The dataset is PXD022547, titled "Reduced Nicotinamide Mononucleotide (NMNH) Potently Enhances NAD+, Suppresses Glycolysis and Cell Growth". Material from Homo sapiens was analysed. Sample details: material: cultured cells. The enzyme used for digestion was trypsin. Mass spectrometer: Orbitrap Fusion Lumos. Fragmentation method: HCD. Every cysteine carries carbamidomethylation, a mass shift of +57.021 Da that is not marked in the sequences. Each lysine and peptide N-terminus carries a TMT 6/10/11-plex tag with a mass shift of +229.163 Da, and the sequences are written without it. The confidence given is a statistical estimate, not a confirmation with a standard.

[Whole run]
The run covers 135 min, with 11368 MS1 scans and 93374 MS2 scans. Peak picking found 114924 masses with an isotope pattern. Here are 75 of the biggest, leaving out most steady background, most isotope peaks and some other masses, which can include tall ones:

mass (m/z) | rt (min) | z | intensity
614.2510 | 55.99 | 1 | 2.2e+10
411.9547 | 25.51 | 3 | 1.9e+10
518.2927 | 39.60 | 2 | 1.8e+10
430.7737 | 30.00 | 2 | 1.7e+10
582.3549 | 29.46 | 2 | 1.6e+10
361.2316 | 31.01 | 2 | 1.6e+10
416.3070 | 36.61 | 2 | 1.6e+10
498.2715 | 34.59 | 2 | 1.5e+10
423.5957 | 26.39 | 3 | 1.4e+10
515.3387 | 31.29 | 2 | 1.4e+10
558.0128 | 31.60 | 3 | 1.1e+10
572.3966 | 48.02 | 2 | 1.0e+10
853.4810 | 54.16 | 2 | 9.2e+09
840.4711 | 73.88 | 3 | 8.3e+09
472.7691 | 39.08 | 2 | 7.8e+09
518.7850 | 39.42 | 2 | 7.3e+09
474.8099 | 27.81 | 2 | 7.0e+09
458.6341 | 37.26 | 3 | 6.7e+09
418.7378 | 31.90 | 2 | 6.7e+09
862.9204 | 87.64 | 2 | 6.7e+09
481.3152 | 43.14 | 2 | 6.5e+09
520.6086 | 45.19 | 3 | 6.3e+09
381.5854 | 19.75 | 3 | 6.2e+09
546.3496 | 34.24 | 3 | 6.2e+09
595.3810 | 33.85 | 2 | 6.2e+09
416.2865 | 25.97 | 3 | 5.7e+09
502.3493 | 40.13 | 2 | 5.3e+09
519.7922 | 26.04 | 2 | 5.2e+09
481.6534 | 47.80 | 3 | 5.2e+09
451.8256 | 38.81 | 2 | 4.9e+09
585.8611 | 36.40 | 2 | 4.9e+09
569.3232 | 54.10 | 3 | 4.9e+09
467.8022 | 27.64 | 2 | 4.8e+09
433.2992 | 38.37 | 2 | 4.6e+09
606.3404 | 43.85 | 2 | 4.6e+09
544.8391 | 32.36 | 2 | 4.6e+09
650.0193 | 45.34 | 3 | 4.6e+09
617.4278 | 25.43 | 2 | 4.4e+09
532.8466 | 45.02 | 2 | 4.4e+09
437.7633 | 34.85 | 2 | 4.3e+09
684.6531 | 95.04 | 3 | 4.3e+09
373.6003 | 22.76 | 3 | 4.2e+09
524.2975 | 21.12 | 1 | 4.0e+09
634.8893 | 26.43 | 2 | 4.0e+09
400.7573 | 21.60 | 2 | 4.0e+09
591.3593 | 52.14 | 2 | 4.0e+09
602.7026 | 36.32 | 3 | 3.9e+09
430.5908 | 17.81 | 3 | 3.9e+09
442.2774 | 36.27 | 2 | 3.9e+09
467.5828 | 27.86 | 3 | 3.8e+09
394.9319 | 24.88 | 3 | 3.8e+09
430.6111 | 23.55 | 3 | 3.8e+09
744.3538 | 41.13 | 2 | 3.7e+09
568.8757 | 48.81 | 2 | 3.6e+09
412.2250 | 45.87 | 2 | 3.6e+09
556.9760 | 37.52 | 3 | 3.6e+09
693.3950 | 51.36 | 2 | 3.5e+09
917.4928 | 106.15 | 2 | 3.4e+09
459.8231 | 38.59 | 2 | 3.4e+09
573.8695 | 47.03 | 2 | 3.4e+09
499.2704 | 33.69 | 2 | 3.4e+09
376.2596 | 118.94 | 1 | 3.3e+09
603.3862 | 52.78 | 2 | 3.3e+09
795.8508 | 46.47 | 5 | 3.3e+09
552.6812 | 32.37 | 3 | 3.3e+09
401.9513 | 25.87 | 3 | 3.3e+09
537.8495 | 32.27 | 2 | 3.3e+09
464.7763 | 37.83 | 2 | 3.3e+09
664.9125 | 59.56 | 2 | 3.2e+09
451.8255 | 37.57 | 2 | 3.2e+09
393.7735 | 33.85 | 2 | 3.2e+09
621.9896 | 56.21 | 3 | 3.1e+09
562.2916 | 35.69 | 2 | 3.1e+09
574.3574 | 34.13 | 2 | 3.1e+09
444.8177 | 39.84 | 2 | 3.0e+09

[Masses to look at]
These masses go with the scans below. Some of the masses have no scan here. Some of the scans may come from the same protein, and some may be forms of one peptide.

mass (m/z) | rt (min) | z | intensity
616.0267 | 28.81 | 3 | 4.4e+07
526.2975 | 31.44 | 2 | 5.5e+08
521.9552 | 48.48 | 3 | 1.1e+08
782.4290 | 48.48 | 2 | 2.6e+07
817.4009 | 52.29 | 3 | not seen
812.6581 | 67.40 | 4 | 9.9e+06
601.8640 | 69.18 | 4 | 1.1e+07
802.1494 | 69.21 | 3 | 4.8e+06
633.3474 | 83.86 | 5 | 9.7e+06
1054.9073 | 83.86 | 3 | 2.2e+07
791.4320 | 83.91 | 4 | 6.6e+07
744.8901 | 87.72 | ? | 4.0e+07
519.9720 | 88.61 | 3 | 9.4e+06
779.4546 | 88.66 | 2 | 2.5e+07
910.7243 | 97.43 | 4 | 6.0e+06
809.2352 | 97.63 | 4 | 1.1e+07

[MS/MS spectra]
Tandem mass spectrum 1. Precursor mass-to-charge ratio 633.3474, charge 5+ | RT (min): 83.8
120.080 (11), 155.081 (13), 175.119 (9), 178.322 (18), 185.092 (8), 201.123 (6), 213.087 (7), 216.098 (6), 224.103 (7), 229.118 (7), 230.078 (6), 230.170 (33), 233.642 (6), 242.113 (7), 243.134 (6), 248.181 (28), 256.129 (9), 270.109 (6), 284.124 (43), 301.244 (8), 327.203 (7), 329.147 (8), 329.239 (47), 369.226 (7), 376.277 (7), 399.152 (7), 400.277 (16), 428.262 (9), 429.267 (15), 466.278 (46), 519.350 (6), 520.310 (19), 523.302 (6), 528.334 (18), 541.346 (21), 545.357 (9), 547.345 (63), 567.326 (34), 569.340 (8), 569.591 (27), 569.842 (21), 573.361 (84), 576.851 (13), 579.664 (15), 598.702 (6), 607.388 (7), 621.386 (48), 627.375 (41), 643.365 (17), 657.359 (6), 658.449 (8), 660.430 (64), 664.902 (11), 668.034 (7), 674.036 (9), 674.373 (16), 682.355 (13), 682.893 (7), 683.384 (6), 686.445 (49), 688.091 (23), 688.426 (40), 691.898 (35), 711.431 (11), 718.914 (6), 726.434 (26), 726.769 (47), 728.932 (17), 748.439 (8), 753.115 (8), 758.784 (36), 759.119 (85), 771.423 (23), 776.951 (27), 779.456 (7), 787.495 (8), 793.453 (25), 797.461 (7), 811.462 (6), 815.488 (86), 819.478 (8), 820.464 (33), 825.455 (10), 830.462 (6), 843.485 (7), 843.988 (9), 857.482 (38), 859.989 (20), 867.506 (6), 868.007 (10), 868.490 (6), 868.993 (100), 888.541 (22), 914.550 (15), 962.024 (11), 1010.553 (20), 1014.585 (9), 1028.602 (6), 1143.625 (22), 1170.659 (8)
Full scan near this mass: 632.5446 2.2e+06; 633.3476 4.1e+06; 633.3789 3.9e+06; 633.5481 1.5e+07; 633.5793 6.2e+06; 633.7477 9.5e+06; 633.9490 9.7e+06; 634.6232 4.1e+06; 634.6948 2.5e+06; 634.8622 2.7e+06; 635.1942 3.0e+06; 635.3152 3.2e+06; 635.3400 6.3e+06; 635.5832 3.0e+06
Assignment: VPFLEVNDPGEPSGLETLKDTPPPR (confidence 99%)
Peak assignments:
* 120.08 = imm(F)
* 155.08 = int PG
* 175.12 = y1
* 185.09 = int PS
* 201.12 = int EV-CO
* 213.09 = int DP
* 224.10 = int PSG-H2O
* 229.12 = int EV
* 230.08 = int ND
* 230.17 = cleaved tag
* 233.64 = y4^2
* 242.11 = int PSG
* 243.13 = int LE
* 270.11 = int DPG
* 284.12 = int PGE
* 301.24 = a1
* 329.15 = int VND
* 329.24 = b1
* 369.23 = y3
* 399.15 = int DPGE
* 466.28 = y4
* 520.31 = y7^2
* 567.33 = y5
* 573.36 = b3
* 576.85 = y8^2
* 579.66 = y14^3
* 627.38 = y9^2
* 658.45 = a4
* 674.04 = y17^3
* 674.37 = y17^3 13C
* 682.36 = y6
* 682.89 = y10-H2O^2
* 683.38 = y10-NH3^2
* 686.45 = b4
* 691.90 = y10^2
* 748.44 = y11^2
* 776.95 = y12^2
* 787.50 = a5
* 811.46 = y13-H2O^2
* 815.49 = b5
* 820.46 = y13^2
* 859.99 = y14-H2O^2
* 868.99 = y14^2
* 914.55 = b6
* 962.02 = y16^2
* 1010.55 = y17^2
* 1028.60 = b7
* 1143.63 = b8

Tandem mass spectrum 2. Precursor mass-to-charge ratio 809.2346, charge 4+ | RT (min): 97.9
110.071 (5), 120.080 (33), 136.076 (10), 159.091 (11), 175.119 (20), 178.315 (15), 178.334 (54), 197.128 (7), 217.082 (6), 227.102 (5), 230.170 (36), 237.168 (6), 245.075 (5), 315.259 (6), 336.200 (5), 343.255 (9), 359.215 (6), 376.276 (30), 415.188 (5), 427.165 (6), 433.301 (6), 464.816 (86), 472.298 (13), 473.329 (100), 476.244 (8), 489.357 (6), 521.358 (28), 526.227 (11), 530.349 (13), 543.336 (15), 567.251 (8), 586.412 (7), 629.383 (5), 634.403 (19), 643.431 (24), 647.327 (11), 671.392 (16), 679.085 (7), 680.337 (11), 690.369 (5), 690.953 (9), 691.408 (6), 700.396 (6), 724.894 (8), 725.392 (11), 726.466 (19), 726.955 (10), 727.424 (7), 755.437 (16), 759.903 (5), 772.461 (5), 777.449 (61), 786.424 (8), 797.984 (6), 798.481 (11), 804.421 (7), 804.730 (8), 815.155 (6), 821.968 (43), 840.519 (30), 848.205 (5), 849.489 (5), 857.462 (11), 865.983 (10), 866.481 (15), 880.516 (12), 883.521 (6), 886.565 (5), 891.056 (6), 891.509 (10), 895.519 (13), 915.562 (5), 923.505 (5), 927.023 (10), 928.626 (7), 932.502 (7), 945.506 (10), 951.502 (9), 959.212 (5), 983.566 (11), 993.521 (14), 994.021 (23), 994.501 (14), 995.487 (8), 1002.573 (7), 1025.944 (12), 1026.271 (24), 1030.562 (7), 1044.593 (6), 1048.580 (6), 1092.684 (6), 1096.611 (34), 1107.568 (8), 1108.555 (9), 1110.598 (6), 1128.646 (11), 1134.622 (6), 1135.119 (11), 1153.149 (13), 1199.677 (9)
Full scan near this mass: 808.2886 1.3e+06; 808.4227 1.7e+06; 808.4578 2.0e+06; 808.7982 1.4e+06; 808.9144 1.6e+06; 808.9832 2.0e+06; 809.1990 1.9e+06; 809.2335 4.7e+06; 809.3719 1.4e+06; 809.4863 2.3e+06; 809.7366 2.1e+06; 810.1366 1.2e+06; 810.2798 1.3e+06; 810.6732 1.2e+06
Assignment: LLKDLPELALDTPRAPQLVGQFIAR selected as M+1 (confidence 99%)
Peak assignments:
* 120.08 = imm(F)
* 175.12 = y1
* 230.17 = cleaved tag
* 315.26 = a1
* 343.26 = b1
* 464.82 = b4^2
* 521.36 = b5^2
* 634.40 = b7^2
* 690.95 = b8^2
* 726.47 = b9^2
* 777.45 = y14^2
* 804.73 = precursor-NH3^4
* 815.16 = b18^3
* 840.52 = b11^2
* 891.06 = b12^2
* 891.51 = y16^2
* 927.02 = y17^2
* 928.63 = b4
* 983.57 = y18^2
* 1096.61 = y20^2
* 1128.65 = y10
* 1153.15 = y21^2
* 1199.68 = y11

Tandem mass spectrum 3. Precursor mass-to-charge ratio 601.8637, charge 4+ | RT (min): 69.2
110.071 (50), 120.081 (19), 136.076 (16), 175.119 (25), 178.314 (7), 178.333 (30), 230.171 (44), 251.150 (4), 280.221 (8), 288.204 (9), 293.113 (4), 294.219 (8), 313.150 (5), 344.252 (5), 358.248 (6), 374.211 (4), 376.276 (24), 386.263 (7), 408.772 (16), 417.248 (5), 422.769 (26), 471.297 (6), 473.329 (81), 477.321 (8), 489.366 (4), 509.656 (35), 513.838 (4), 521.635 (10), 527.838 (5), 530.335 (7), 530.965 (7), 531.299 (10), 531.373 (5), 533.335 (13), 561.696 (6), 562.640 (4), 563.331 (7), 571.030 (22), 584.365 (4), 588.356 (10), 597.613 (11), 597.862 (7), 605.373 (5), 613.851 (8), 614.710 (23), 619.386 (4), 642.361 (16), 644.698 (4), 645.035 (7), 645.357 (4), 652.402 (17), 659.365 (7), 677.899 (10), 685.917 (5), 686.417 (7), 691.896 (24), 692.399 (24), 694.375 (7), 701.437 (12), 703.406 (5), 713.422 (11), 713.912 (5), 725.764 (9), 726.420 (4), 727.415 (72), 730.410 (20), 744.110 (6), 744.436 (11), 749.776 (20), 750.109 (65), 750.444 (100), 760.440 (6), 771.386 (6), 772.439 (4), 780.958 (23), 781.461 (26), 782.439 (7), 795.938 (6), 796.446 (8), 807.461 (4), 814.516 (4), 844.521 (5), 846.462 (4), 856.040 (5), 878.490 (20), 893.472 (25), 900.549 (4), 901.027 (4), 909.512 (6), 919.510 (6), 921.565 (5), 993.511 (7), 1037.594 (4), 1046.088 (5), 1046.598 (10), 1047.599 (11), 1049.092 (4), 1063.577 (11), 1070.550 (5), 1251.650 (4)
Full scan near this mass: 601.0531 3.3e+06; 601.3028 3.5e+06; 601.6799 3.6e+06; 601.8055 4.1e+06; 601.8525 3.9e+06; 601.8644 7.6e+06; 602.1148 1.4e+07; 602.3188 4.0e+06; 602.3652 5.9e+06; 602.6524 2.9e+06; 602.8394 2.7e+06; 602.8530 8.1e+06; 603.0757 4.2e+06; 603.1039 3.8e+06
Assignment: KQEPIKDALMLFQR (confidence 99%)
Peak assignments:
* 120.08 = imm(F)
* 175.12 = y1
* 230.17 = cleaved tag
* 294.22 = b1^2
* 358.25 = b2^2
* 422.77 = b3^2
* 471.30 = b4^2
* 509.66 = b7^3
* 527.84 = b5^2
* 533.34 = b8^3
* 563.33 = y4
* 571.03 = b9^3
* 597.61 = precursor-NH3^4
* 597.86 = precursor-NH3^4 13C
* 614.71 = b10^3
* 652.40 = b11^3
* 694.38 = y5
* 701.44 = b12^3
* 744.11 = b13^3
* 772.44 = y11-NH3^2
* 780.96 = y11^2
* 781.46 = y11^2 13C
* 807.46 = y6
* 844.52 = b3
* 856.04 = b9^2
* 878.49 = y7
* 909.51 = y13^2
* 921.57 = b10^2
* 993.51 = y8

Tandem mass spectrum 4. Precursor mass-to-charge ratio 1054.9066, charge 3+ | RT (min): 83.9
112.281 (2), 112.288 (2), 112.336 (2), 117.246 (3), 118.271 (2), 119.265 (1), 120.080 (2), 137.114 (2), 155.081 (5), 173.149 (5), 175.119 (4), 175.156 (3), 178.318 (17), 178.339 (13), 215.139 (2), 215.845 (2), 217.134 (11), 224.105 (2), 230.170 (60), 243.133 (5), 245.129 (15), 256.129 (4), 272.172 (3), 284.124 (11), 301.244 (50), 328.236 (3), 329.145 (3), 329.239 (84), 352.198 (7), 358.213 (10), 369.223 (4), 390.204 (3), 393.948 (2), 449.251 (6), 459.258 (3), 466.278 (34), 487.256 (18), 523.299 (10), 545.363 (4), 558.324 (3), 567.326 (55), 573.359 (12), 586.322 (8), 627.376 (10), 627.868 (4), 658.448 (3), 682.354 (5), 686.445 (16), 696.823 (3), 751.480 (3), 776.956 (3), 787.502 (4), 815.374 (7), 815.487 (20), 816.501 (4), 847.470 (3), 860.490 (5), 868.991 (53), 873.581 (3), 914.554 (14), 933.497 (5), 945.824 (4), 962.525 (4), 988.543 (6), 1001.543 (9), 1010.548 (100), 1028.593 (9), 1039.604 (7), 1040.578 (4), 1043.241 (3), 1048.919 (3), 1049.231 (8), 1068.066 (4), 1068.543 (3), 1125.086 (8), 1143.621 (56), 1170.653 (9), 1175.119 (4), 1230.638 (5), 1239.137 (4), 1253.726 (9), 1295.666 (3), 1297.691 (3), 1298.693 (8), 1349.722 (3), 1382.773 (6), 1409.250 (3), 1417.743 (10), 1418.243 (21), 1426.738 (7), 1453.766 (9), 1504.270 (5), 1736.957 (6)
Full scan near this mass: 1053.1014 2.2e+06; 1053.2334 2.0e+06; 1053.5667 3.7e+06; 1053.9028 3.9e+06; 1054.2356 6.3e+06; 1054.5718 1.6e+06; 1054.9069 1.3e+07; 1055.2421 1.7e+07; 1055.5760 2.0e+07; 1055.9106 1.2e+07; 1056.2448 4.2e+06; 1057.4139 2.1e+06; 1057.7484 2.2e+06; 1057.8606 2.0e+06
The same neutral mass as scan 1, at another charge and at about the same time. The peaks in common include scan 1's y3, y4, y5, y6, y9^2, y12^2, y14^2 and y17^2.
Assignment: VPFLEVNDPGEPSGLETLKDTPPPR (confidence 99%)
Peak assignments:
* 120.08 = imm(F)
* 155.08 = int PG
* 175.12 = y1
* 215.14 = int TL
* 217.13 = int PF-CO
* 230.17 = cleaved tag
* 243.13 = int LE
* 245.13 = int PF
* 272.17 = y2
* 284.12 = int PGE
* 301.24 = a1
* 329.15 = int VND
* 329.24 = b1
* 352.20 = y3-NH3
* 358.21 = int PFL
* 369.22 = y3
* 390.20 = int FLE
* 449.25 = y4-NH3
* 466.28 = y4
* 487.26 = int PFLE
* 545.36 = a3
* 567.33 = y5
* 573.36 = b3
* 586.32 = int PFLEV
* 627.38 = y9^2
* 658.45 = a4
* 682.35 = y6
* 686.45 = b4
* 776.96 = y12^2
* 815.49 = b5
* 860.49 = y14-NH3^2
* 868.99 = y14^2
* 914.55 = b6
* 933.50 = y15^2
* 1001.54 = y17-H2O^2
* 1010.55 = y17^2
* 1028.59 = b7
* 1039.60 = y7
* 1048.92 = precursor-H2O^3
* 1049.23 = precursor-NH3^3
* 1068.07 = y18^2
* 1125.09 = y19^2
* 1143.62 = b8
* 1230.64 = y21-NH3^2
* 1239.14 = y21^2
* 1253.73 = y9
* 1295.67 = y22^2
* 1297.69 = b10
* 1298.69 = b20^2
* 1382.77 = y10
* 1409.25 = y24-NH3^2
* 1417.74 = y24^2
* 1418.24 = y24^2 13C
* 1426.74 = b11
* 1736.96 = y14

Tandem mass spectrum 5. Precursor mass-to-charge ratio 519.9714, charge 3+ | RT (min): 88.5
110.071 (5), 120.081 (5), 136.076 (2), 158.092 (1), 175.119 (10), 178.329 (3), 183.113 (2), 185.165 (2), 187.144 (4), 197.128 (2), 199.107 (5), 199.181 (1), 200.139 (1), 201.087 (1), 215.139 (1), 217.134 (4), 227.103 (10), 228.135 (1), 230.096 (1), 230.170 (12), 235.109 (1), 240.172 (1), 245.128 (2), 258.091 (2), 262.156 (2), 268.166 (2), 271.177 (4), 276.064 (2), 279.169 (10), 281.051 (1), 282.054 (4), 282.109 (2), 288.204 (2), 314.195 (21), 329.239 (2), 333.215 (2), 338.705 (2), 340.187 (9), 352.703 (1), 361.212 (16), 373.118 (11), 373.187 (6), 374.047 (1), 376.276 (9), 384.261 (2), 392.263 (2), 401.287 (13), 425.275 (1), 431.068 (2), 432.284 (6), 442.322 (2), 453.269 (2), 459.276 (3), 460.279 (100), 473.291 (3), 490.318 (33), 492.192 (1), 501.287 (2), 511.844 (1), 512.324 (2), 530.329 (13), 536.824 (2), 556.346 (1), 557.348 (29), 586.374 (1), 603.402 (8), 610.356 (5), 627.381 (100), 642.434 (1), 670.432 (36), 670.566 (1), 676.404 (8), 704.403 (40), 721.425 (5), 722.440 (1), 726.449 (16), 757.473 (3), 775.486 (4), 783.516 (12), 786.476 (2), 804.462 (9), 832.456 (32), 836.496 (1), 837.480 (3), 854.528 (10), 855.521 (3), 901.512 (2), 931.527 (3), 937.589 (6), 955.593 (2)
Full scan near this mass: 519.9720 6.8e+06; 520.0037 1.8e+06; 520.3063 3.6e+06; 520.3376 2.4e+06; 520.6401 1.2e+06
Assignment: MVPFQVPEILR (confidence 99%)
Peak assignments:
* 120.08 = imm(F)
* 158.09 = y1-NH3
* 175.12 = y1
* 197.13 = int VP
* 199.11 = int PE-CO
* 200.14 = int QV-CO
* 217.13 = int PF-CO
* 227.10 = int PE
* 228.14 = int QV
* 230.17 = cleaved tag
* 245.13 = int PF
* 271.18 = y2-NH3
* 288.20 = y2
* 314.20 = y5^2
* 333.22 = a1
* 340.19 = int PEI
* 361.21 = b1
* 373.19 = int PFQ
* 384.26 = y3-NH3
* 401.29 = y3
* 432.28 = a2
* 453.27 = int PEIL
* 460.28 = b2
* 501.29 = y8^2
* 512.32 = y4-H2O
* 530.33 = y4
* 610.36 = y5-NH3
* 627.38 = y5
* 676.40 = a4
* 704.40 = b4
* 726.45 = y6
* 804.46 = a5
* 832.46 = b5
* 836.50 = y7-H2O
* 837.48 = y7-NH3
* 931.53 = b6
Looks chimeric with: VLDIIATINK, 3+, precursor 520.00. Ions: y1 376.28, b2 442.32, y2 490.32, b3 557.35, y3 603.40, b4 670.43, y5 775.49, b5 783.52

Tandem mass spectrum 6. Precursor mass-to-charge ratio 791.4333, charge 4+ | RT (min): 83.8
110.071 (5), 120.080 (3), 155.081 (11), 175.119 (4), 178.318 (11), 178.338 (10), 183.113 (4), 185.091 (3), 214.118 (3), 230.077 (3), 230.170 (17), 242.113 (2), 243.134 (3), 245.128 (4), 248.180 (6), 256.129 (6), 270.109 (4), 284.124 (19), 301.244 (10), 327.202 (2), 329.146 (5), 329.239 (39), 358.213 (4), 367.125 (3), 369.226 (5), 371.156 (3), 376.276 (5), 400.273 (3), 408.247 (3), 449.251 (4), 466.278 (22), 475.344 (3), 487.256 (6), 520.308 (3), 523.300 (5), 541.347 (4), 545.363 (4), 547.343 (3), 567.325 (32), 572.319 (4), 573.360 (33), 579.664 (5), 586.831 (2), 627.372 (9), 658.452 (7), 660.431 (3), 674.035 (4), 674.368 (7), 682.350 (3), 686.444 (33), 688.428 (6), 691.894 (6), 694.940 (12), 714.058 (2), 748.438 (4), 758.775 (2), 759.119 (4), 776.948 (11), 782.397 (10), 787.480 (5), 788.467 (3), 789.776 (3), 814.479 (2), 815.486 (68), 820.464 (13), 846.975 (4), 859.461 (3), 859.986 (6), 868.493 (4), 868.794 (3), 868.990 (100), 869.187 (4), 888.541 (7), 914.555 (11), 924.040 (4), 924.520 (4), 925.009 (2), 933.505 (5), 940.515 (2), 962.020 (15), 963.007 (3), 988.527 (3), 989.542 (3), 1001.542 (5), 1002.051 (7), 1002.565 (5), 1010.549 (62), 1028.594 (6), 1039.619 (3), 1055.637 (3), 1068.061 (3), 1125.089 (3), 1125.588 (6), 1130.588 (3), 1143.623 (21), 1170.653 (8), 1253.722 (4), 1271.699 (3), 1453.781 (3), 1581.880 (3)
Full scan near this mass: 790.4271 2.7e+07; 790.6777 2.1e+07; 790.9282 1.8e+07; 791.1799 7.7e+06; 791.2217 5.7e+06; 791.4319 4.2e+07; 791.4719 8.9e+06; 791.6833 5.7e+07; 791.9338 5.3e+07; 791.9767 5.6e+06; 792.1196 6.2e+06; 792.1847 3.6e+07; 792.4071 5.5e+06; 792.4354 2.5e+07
Same neutral mass as scan 1, at another charge and at about the same time. The peaks in common include that scan's y11^2, y12^2, y13^2, y14^2, y14^3, y16^2, y17^2 and y17^3.
Assignment: VPFLEVNDPGEPSGLETLKDTPPPR (confidence 99%)
Peak assignments:
* 120.08 = imm(F)
* 155.08 = int PG
* 175.12 = y1
* 185.09 = int PS
* 214.12 = int VN
* 230.08 = int ND
* 230.17 = cleaved tag
* 242.11 = int PSG
* 243.13 = int LE
* 245.13 = int PF
* 270.11 = int DPG
* 284.12 = int PGE
* 301.24 = a1
* 329.15 = int VND
* 329.24 = b1
* 358.21 = int PFL
* 369.23 = y3
* 371.16 = int GEPS
* 449.25 = y4-NH3
* 466.28 = y4
* 487.26 = int PFLE
* 520.31 = y7^2
* 545.36 = a3
* 567.33 = y5
* 573.36 = b3
* 579.66 = y14^3
* 627.37 = y9^2
* 658.45 = a4
* 674.04 = y17^3
* 674.37 = y17^3 13C
* 682.35 = y6
* 686.44 = b4
* 691.89 = y10^2
* 748.44 = y11^2
* 776.95 = y12^2
* 815.49 = b5
* 820.46 = y13^2
* 859.99 = y14-H2O^2
* 868.99 = y14^2
* 914.56 = b6
* 933.51 = y15^2
* 962.02 = y16^2
* 1001.54 = y17-H2O^2
* 1002.05 = y17-H2O^2 13C
* 1010.55 = y17^2
* 1028.59 = b7
* 1039.62 = y7
* 1068.06 = y18^2
* 1125.09 = y19^2
* 1125.59 = y19^2 13C
* 1143.62 = b8

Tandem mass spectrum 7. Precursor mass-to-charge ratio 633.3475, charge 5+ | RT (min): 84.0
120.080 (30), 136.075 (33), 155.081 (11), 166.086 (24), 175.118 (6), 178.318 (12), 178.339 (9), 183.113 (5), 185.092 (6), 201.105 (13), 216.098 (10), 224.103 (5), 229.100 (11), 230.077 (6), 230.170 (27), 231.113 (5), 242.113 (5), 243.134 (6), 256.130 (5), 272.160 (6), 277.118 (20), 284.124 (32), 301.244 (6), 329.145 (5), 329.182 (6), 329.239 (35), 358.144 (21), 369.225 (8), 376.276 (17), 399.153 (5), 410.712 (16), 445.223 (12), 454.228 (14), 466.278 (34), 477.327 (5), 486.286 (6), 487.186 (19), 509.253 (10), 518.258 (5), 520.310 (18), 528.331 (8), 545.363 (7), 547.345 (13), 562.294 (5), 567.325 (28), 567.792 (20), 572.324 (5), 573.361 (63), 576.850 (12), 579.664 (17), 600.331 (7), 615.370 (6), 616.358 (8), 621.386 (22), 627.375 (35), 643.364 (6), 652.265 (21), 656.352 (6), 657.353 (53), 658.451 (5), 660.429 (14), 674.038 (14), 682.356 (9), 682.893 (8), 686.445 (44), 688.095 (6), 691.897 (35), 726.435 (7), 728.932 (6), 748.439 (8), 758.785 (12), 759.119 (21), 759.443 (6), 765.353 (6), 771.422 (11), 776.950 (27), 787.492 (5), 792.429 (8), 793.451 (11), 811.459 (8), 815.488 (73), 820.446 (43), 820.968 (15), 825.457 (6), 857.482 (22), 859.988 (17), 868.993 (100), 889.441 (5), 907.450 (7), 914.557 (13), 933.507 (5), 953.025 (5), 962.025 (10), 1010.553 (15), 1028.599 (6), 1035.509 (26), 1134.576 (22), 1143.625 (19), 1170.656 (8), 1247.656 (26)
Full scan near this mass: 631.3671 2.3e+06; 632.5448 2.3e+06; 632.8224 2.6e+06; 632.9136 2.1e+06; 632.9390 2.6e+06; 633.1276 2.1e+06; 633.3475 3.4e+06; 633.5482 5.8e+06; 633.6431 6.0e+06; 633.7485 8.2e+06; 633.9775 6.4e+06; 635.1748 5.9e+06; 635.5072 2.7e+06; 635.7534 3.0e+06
The same precursor as scan 1 and at about the same time. Shared peaks include that scan's y10^2, y11^2, y12^2, y14^2, y14^3, y16^2, y17^2 and y17^3.
Assignment: VPFLEVNDPGEPSGLETLKDTPPPR (confidence 99%)
Peak assignments:
* 120.08 = imm(F)
* 155.08 = int PG
* 175.12 = y1
* 185.09 = int PS
* 224.10 = int PSG-H2O
* 230.08 = int ND
* 230.17 = cleaved tag
* 242.11 = int PSG
* 243.13 = int LE
* 284.12 = int PGE
* 301.24 = a1
* 329.15 = int VND
* 329.24 = b1
* 369.23 = y3
* 399.15 = int DPGE
* 466.28 = y4
* 520.31 = y7^2
* 545.36 = a3
* 567.33 = y5
* 573.36 = b3
* 576.85 = y8^2
* 579.66 = y14^3
* 627.38 = y9^2
* 658.45 = a4
* 674.04 = y17^3
* 682.36 = y6
* 682.89 = y10-H2O^2
* 686.45 = b4
* 691.90 = y10^2
* 748.44 = y11^2
* 776.95 = y12^2
* 787.49 = a5
* 811.46 = y13-H2O^2
* 815.49 = b5
* 859.99 = y14-H2O^2
* 868.99 = y14^2
* 914.56 = b6
* 933.51 = y15^2
* 953.03 = y16-H2O^2
* 962.03 = y16^2
* 1010.55 = y17^2
* 1028.60 = b7
* 1143.63 = b8

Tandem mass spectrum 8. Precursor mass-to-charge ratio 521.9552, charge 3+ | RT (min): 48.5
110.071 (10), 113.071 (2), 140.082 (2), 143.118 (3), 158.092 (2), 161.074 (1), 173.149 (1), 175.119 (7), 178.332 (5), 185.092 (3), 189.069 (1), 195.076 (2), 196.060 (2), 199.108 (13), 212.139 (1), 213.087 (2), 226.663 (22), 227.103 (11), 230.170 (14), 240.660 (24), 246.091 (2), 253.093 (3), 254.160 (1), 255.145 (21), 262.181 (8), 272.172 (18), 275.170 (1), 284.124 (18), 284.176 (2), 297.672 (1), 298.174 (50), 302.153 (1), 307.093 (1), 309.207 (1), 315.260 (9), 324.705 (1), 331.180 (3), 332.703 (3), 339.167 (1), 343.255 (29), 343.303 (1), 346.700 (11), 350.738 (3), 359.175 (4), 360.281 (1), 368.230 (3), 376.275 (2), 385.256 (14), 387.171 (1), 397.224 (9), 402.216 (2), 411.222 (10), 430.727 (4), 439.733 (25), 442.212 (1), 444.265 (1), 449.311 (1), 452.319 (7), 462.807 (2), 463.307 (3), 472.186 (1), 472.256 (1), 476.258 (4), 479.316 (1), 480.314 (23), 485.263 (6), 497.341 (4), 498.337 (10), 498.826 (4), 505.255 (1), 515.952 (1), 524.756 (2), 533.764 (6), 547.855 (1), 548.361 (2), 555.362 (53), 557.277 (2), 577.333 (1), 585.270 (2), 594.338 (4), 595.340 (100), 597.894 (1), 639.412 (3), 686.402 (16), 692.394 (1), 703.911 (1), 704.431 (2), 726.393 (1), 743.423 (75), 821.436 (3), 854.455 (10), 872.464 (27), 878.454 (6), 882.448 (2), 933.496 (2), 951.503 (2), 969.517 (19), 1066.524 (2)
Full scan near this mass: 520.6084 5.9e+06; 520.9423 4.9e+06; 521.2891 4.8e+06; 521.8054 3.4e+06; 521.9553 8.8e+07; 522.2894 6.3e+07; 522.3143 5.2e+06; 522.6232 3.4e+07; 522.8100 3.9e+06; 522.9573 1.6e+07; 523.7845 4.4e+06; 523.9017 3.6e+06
Assignment: LHDPEGMGIIPR (confidence 99%)
Peak assignments:
* 110.07 = imm(H)
* 158.09 = y1-NH3
* 161.07 = int GM-CO
* 175.12 = y1
* 185.09 = int DP-CO
* 189.07 = int GM
* 199.11 = int PE-CO
* 213.09 = int DP
* 227.10 = int PE
* 230.17 = cleaved tag
* 240.66 = b2^2
* 246.09 = int GMG
* 253.09 = int HD
* 254.16 = y2-H2O
* 255.15 = y2-NH3
* 272.17 = y2
* 284.12 = int PEG
* 298.17 = b3^2
* 302.15 = int MGI
* 315.26 = a1
* 343.26 = b1
* 346.70 = b4^2
* 359.18 = int GMGI
* 368.23 = y3-NH3
* 385.26 = y3
* 402.22 = b5-H2O^2
* 411.22 = b5^2
* 430.73 = b6-H2O^2
* 439.73 = b6^2
* 452.32 = a2
* 472.19 = int PEGMG
* 476.26 = y9-H2O^2
* 480.31 = b2
* 485.26 = y9^2
* 498.34 = y4
* 505.26 = b7^2
* 515.95 = precursor-H2O^3
* 524.76 = b8-H2O^2
* 533.76 = b8^2
* 555.36 = y5
* 577.33 = b3-H2O
* 585.27 = int PEGMGI
* 595.34 = b3
* 686.40 = y6
* 692.39 = b4
* 726.39 = y7-NH3
* 743.42 = y7
* 821.44 = b5
* 854.46 = y8-H2O
* 872.46 = y8
* 878.45 = b6
* 951.50 = y9-H2O
* 969.52 = y9
* 1066.52 = b8

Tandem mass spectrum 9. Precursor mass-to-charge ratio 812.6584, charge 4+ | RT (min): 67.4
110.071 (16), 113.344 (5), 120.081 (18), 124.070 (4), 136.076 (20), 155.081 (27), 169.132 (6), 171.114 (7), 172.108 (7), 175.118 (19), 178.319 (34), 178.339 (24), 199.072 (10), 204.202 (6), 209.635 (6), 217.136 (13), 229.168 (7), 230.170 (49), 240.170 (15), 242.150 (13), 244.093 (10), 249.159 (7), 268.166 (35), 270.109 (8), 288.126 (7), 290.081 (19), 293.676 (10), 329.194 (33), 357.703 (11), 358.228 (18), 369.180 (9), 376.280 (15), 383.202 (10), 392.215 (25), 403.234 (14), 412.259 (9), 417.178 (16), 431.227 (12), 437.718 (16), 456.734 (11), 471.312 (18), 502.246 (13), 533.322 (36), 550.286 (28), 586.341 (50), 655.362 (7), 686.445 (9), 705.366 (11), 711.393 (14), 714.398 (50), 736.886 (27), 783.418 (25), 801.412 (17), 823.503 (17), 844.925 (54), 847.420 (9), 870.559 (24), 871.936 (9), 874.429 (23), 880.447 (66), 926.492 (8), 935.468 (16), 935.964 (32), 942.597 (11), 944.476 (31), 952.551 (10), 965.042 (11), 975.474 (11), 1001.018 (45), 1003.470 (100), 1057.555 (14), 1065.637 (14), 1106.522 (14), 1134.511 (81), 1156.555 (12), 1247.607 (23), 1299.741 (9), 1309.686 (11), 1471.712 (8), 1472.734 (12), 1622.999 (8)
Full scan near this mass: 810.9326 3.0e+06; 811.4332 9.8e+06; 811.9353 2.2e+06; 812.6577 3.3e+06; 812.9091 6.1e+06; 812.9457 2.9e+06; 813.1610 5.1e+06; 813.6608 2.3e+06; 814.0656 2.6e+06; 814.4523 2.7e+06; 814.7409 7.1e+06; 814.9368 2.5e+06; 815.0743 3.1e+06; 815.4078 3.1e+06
Assignment: QLDQCEMILQASEYEDLEHKPGR (confidence 99%)
Peak assignments:
* 110.07 = imm(H)
* 136.08 = imm(Y)
* 155.08 = int PG
* 175.12 = y1
* 230.17 = cleaved tag
* 242.15 = int LQ
* 244.09 = int DQ
* 290.08 = int CE
* 329.19 = y3
* 358.23 = b1
* 412.26 = y5^2
* 471.31 = b2
* 533.32 = y7^2
* 586.34 = b3
* 655.36 = y9^2
* 686.45 = y4
* 705.37 = y16^3
* 714.40 = b4
* 736.89 = y10^2
* 801.41 = y11^2
* 823.50 = y5
* 844.93 = y12^2
* 871.94 = y13-NH3^2
* 874.43 = b5
* 880.45 = y13^2
* 935.47 = y14-H2O^2
* 935.96 = y14-NH3^2
* 944.48 = y14^2
* 952.55 = y6
* 975.47 = a6
* 1001.02 = y15^2
* 1003.47 = b6
* 1057.56 = y16^2
* 1065.64 = y7
* 1106.52 = a7
* 1134.51 = b7
* 1247.61 = b8
* 1309.69 = y9
* 1471.71 = b10-NH3

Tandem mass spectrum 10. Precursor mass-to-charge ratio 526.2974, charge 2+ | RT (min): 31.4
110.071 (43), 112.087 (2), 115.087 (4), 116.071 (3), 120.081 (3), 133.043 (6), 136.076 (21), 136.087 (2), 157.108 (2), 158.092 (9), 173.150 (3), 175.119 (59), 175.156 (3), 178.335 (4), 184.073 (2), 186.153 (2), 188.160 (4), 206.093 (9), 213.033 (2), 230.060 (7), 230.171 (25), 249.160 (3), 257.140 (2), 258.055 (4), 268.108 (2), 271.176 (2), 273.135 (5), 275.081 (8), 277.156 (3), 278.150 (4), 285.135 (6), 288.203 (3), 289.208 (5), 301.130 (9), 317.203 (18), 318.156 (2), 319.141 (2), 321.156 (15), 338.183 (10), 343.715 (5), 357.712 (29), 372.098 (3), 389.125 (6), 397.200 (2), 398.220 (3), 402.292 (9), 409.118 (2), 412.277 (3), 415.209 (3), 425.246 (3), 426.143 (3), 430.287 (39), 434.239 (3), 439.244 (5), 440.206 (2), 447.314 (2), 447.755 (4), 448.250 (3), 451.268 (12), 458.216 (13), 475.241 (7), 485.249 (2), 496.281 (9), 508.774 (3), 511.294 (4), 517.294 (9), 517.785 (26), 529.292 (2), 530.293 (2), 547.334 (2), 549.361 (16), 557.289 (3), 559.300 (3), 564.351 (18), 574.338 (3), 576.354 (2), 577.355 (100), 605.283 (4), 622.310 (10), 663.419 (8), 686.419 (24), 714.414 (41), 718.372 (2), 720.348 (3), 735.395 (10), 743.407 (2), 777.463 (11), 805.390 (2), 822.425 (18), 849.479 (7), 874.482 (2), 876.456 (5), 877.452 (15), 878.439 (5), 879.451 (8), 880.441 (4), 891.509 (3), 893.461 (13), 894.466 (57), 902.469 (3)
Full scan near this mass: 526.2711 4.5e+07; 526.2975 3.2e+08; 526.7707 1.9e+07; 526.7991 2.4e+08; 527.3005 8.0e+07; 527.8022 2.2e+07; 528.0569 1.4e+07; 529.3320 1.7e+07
Assignment: unidentified

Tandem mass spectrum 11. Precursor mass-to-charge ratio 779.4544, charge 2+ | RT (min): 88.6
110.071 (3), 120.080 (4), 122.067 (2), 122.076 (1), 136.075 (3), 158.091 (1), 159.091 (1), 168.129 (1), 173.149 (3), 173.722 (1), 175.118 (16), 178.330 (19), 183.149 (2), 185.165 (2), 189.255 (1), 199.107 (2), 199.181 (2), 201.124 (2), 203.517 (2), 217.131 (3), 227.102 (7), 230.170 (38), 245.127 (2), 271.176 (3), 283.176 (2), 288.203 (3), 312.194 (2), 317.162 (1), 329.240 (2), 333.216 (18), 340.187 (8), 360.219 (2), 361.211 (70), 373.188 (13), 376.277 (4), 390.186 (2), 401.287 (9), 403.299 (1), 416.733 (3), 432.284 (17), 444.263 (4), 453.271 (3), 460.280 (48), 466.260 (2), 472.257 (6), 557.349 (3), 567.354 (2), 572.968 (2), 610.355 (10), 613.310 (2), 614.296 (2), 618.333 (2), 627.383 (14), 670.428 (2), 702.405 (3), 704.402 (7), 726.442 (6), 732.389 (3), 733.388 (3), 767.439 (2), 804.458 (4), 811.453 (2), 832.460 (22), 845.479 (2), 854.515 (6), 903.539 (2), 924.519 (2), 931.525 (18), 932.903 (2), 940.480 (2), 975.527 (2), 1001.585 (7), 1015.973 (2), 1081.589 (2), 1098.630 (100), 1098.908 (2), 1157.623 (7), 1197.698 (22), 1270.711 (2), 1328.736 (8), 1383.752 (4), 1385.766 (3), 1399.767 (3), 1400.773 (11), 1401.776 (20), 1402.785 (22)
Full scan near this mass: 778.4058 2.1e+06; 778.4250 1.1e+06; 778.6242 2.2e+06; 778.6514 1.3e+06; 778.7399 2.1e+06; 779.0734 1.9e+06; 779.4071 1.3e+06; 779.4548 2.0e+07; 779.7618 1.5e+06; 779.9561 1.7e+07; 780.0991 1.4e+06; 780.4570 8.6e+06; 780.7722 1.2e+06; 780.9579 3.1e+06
Same neutral mass as scan 5, in a different charge state and at about the same time. Recurring here: scan 5's b2, b4, b5, b6, y1, y2, y3 and y5.
Assignment: MVPFQVPEILR (confidence 99%)
Peak assignments:
* 120.08 = imm(F)
* 158.09 = y1-NH3
* 175.12 = y1
* 199.11 = int PE-CO
* 217.13 = int PF-CO
* 227.10 = int PE
* 230.17 = cleaved tag
* 245.13 = int PF
* 271.18 = y2-NH3
* 288.20 = y2
* 333.22 = a1
* 340.19 = int PEI
* 361.21 = b1
* 373.19 = int PFQ
* 401.29 = y3
* 432.28 = a2
* 453.27 = int PEIL
* 460.28 = b2
* 472.26 = int VPFQ
* 610.36 = y5-NH3
* 627.38 = y5
* 704.40 = b4
* 832.46 = b5
* 854.52 = y7
* 903.54 = a6
* 931.53 = b6
* 1001.59 = y8
* 1098.63 = y9
* 1157.62 = b8
* 1197.70 = y10
* 1270.71 = b9

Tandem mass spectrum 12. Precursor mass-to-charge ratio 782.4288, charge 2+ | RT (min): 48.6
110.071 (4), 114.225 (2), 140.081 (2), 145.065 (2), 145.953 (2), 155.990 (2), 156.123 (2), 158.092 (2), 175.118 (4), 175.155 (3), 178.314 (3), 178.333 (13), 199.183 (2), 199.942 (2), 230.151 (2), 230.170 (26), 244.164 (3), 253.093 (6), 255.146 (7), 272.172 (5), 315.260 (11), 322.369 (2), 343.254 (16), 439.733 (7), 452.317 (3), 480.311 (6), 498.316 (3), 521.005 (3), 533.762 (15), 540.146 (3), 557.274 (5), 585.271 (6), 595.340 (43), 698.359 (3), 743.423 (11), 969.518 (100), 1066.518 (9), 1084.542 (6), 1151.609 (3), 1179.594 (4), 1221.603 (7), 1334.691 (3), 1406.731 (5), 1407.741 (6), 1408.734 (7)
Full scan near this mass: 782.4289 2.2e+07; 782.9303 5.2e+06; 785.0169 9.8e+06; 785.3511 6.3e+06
Same neutral mass as scan 8, in a different charge state and at about the same time. Shared peaks include that scan's b3, b6^2, b8, b8^2, y1, y2, y7 and y9.
Assignment: LHDPEGMGIIPR (confidence 99%)
Peak assignments:
* 110.07 = imm(H)
* 158.09 = y1-NH3
* 175.12 = y1
* 230.17 = cleaved tag
* 253.09 = int HD
* 255.15 = y2-NH3
* 272.17 = y2
* 315.26 = a1
* 343.25 = b1
* 439.73 = b6^2
* 452.32 = a2
* 480.31 = b2
* 533.76 = b8^2
* 585.27 = int PEGMGI
* 595.34 = b3
* 743.42 = y7
* 969.52 = y9
* 1066.52 = b8
* 1084.54 = y10
* 1151.61 = a9
* 1179.59 = b9
* 1221.60 = y11

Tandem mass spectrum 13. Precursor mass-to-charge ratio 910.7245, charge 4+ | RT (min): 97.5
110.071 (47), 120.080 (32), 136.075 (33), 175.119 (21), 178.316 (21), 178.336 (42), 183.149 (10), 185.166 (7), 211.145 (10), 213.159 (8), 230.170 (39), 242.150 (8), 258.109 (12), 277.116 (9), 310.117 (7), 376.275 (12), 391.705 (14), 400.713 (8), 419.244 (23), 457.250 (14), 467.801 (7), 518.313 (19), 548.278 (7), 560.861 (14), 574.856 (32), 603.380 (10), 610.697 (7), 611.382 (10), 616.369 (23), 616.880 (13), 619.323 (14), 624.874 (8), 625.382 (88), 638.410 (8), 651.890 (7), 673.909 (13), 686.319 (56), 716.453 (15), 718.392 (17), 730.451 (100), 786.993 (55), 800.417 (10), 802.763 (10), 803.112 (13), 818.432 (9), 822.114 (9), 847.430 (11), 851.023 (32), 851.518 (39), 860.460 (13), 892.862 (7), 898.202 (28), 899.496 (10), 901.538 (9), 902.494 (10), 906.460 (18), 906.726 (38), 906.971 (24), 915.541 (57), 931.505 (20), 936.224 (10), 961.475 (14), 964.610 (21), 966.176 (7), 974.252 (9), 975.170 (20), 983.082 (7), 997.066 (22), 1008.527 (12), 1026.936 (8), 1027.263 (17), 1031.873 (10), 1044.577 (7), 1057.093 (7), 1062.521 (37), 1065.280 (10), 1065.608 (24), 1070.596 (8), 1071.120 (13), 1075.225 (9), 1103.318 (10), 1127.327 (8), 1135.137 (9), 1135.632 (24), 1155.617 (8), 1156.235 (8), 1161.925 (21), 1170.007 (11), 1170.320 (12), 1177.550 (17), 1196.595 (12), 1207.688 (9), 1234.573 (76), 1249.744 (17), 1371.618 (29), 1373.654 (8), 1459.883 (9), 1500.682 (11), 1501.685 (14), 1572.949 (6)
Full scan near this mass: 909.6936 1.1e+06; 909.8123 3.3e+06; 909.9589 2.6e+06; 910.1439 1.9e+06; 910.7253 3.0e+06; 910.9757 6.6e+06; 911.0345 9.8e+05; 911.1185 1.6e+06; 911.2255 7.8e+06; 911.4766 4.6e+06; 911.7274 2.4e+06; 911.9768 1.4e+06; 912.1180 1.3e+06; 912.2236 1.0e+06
Assignment: AFEKTLTPIIQEYFEHGDTNEVAEMLR (confidence 99%)
Peak assignments:
* 110.07 = imm(H)
* 120.08 = imm(F)
* 136.08 = imm(Y)
* 175.12 = y1
* 183.15 = int PI-CO
* 211.15 = int PI
* 230.17 = cleaved tag
* 242.15 = int IQ
* 258.11 = int QE
* 277.12 = int FE
* 310.12 = int HGD
* 419.24 = y3
* 467.80 = b4^2
* 518.31 = b5^2
* 548.28 = y4
* 574.86 = b6^2
* 616.37 = b7-H2O^2
* 616.88 = b7-NH3^2
* 619.32 = y5
* 625.38 = b7^2
* 673.91 = b8^2
* 686.32 = y12^2
* 718.39 = y6
* 730.45 = b9^2
* 786.99 = b10^2
* 802.76 = b16^3
* 847.43 = y7
* 851.02 = b11^2
* 851.52 = b11^2 13C
* 906.46 = precursor-NH3^4
* 915.54 = b12^2
* 961.48 = y8
* 997.07 = b13^2
* 1062.52 = y9
* 1070.60 = b14^2
* 1135.14 = b15^2
* 1135.63 = b15^2 13C
* 1177.55 = y10
* 1234.57 = y11
* 1249.74 = b7
* 1371.62 = y12
* 1459.88 = b9
* 1500.68 = y13
* 1501.69 = y13 13C
* 1572.95 = b10

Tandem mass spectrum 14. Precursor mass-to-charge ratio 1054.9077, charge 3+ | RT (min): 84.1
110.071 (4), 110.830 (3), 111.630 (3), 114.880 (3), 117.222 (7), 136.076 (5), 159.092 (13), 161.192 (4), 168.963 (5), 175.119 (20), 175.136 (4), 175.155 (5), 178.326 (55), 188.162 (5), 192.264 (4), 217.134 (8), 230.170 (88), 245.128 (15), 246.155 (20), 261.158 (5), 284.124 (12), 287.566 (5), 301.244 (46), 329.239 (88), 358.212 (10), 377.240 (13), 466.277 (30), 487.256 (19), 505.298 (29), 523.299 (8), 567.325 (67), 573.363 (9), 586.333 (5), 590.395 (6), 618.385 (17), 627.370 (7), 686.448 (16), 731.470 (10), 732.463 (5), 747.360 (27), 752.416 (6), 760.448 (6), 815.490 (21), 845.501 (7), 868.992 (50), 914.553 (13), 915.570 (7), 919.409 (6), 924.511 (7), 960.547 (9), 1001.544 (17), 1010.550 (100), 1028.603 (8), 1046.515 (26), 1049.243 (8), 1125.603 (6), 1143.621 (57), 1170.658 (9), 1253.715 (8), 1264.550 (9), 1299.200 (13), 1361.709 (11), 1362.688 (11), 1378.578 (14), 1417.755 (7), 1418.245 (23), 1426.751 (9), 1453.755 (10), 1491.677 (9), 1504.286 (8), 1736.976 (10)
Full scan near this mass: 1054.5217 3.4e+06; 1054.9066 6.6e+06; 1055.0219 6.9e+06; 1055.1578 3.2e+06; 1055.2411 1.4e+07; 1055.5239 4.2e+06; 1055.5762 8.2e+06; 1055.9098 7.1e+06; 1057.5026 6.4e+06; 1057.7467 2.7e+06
The same neutral mass as scan 7, at another charge and at about the same time. The peaks in common include scan 7's b7, b8, y1, y4, y5, y9^2, y14^2 and y17^2.
Assignment: VPFLEVNDPGEPSGLETLKDTPPPR (confidence 99%)
Peak assignments:
* 175.12 = y1
* 217.13 = int PF-CO
* 230.17 = cleaved tag
* 245.13 = int PF
* 261.16 = int FL
* 284.12 = int PGE
* 301.24 = a1
* 329.24 = b1
* 358.21 = int PFL
* 466.28 = y4
* 487.26 = int PFLE
* 567.33 = y5
* 573.36 = b3
* 627.37 = y9^2
* 686.45 = b4
* 815.49 = b5
* 868.99 = y14^2
* 914.55 = b6
* 924.51 = y15-H2O^2
* 1001.54 = y17-H2O^2
* 1010.55 = y17^2
* 1028.60 = b7
* 1049.24 = precursor-NH3^3
* 1125.60 = b8-H2O
* 1143.62 = b8
* 1417.76 = y24^2
* 1418.25 = y24^2 13C
* 1426.75 = b11
* 1736.98 = y14
Looks chimeric with: FQIINNTEGDWWEAR, 2+, precursor 1054.52. Ions: y2 246.16, b2 505.30, b3 618.39, b4 731.47, y5 747.36, y7 919.41

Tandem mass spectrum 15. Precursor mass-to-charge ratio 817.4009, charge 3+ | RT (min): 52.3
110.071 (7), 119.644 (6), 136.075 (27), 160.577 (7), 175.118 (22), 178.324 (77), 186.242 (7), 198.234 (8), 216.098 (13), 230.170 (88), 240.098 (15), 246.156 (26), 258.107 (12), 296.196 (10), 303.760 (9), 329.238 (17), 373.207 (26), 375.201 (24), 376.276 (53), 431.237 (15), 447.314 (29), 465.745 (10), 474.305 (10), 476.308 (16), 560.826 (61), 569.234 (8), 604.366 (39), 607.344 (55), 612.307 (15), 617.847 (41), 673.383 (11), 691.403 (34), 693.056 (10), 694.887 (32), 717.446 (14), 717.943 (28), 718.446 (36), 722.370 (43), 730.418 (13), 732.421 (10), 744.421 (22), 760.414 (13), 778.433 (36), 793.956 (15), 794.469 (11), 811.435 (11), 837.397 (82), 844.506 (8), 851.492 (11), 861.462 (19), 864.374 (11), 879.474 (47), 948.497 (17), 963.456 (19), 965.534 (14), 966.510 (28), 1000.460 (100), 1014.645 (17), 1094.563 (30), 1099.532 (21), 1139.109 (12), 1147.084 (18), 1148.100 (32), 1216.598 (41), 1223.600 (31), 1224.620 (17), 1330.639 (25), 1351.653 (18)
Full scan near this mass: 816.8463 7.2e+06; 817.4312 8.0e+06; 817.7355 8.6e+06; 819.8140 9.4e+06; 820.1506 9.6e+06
Assignment: VFQSSTSQEQVYN(+0.98)DCAK (confidence 99%)
Peak assignments:
* 136.08 = imm(Y)
* 216.10 = int QS
* 230.17 = cleaved tag
* 240.10 = int QE-H2O
* 258.11 = int QE
* 329.24 = b1
* 376.28 = y1
* 447.31 = y2
* 476.31 = b2
* 604.37 = b3
* 607.34 = y3
* 673.38 = b4-H2O
* 691.40 = b4
* 722.37 = y4
* 760.41 = b5-H2O
* 778.43 = b5
* 837.40 = y5
* 861.46 = b6-H2O
* 879.47 = b6
* 948.50 = b7-H2O
* 966.51 = b7
* 1000.46 = y6
* 1094.56 = b8
* 1099.53 = y7
* 1223.60 = b9
* 1351.65 = b10

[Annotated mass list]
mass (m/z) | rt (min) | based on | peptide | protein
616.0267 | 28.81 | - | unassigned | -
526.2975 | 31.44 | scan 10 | unassigned | -
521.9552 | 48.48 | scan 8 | LHDPEGMGIIPR | KIF5B
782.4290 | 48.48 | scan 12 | LHDPEGMGIIPR | KIF5B
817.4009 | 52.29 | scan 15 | VFQSSTSQEQVYN(+0.98)DCAK | KIF5B
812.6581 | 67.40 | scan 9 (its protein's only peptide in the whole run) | QLDQCEMILQASEYEDLEHKPGR | HDDC2 (rests on one peptide)
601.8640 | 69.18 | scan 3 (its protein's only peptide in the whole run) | KQEPIKDALMLFQR | CASP8 (rests on one peptide)
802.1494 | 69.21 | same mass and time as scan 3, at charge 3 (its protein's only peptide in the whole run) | KQEPIKDALMLFQR | CASP8 (rests on one peptide)
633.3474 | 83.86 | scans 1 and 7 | VPFLEVNDPGEPSGLETLKDTPPPR | SULT1A3
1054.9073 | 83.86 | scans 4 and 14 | VPFLEVNDPGEPSGLETLKDTPPPR | SULT1A3
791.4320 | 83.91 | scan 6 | VPFLEVNDPGEPSGLETLKDTPPPR | SULT1A3
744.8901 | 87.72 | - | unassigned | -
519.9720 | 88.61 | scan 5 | MVPFQVPEILR | DHX30
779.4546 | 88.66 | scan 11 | MVPFQVPEILR | DHX30
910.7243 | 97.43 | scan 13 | AFEKTLTPIIQEYFEHGDTNEVAEMLR | PDCD4
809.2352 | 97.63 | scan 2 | LLKDLPELALDTPRAPQLVGQFIAR selected as M+1 | PDCD4

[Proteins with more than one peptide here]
- Scans 2 and 13: 2 peptides of Programmed cell death protein 4 (PDCD4, Q53EL6). These scans cover residues 163-189 and 243-267 of its 469 residues.
- Scans 8, 12 and 15: 2 peptides of Kinesin-1 heavy chain (KIF5B, P33176). These scans cover residues 51-67 and 99-110 of its 963 residues.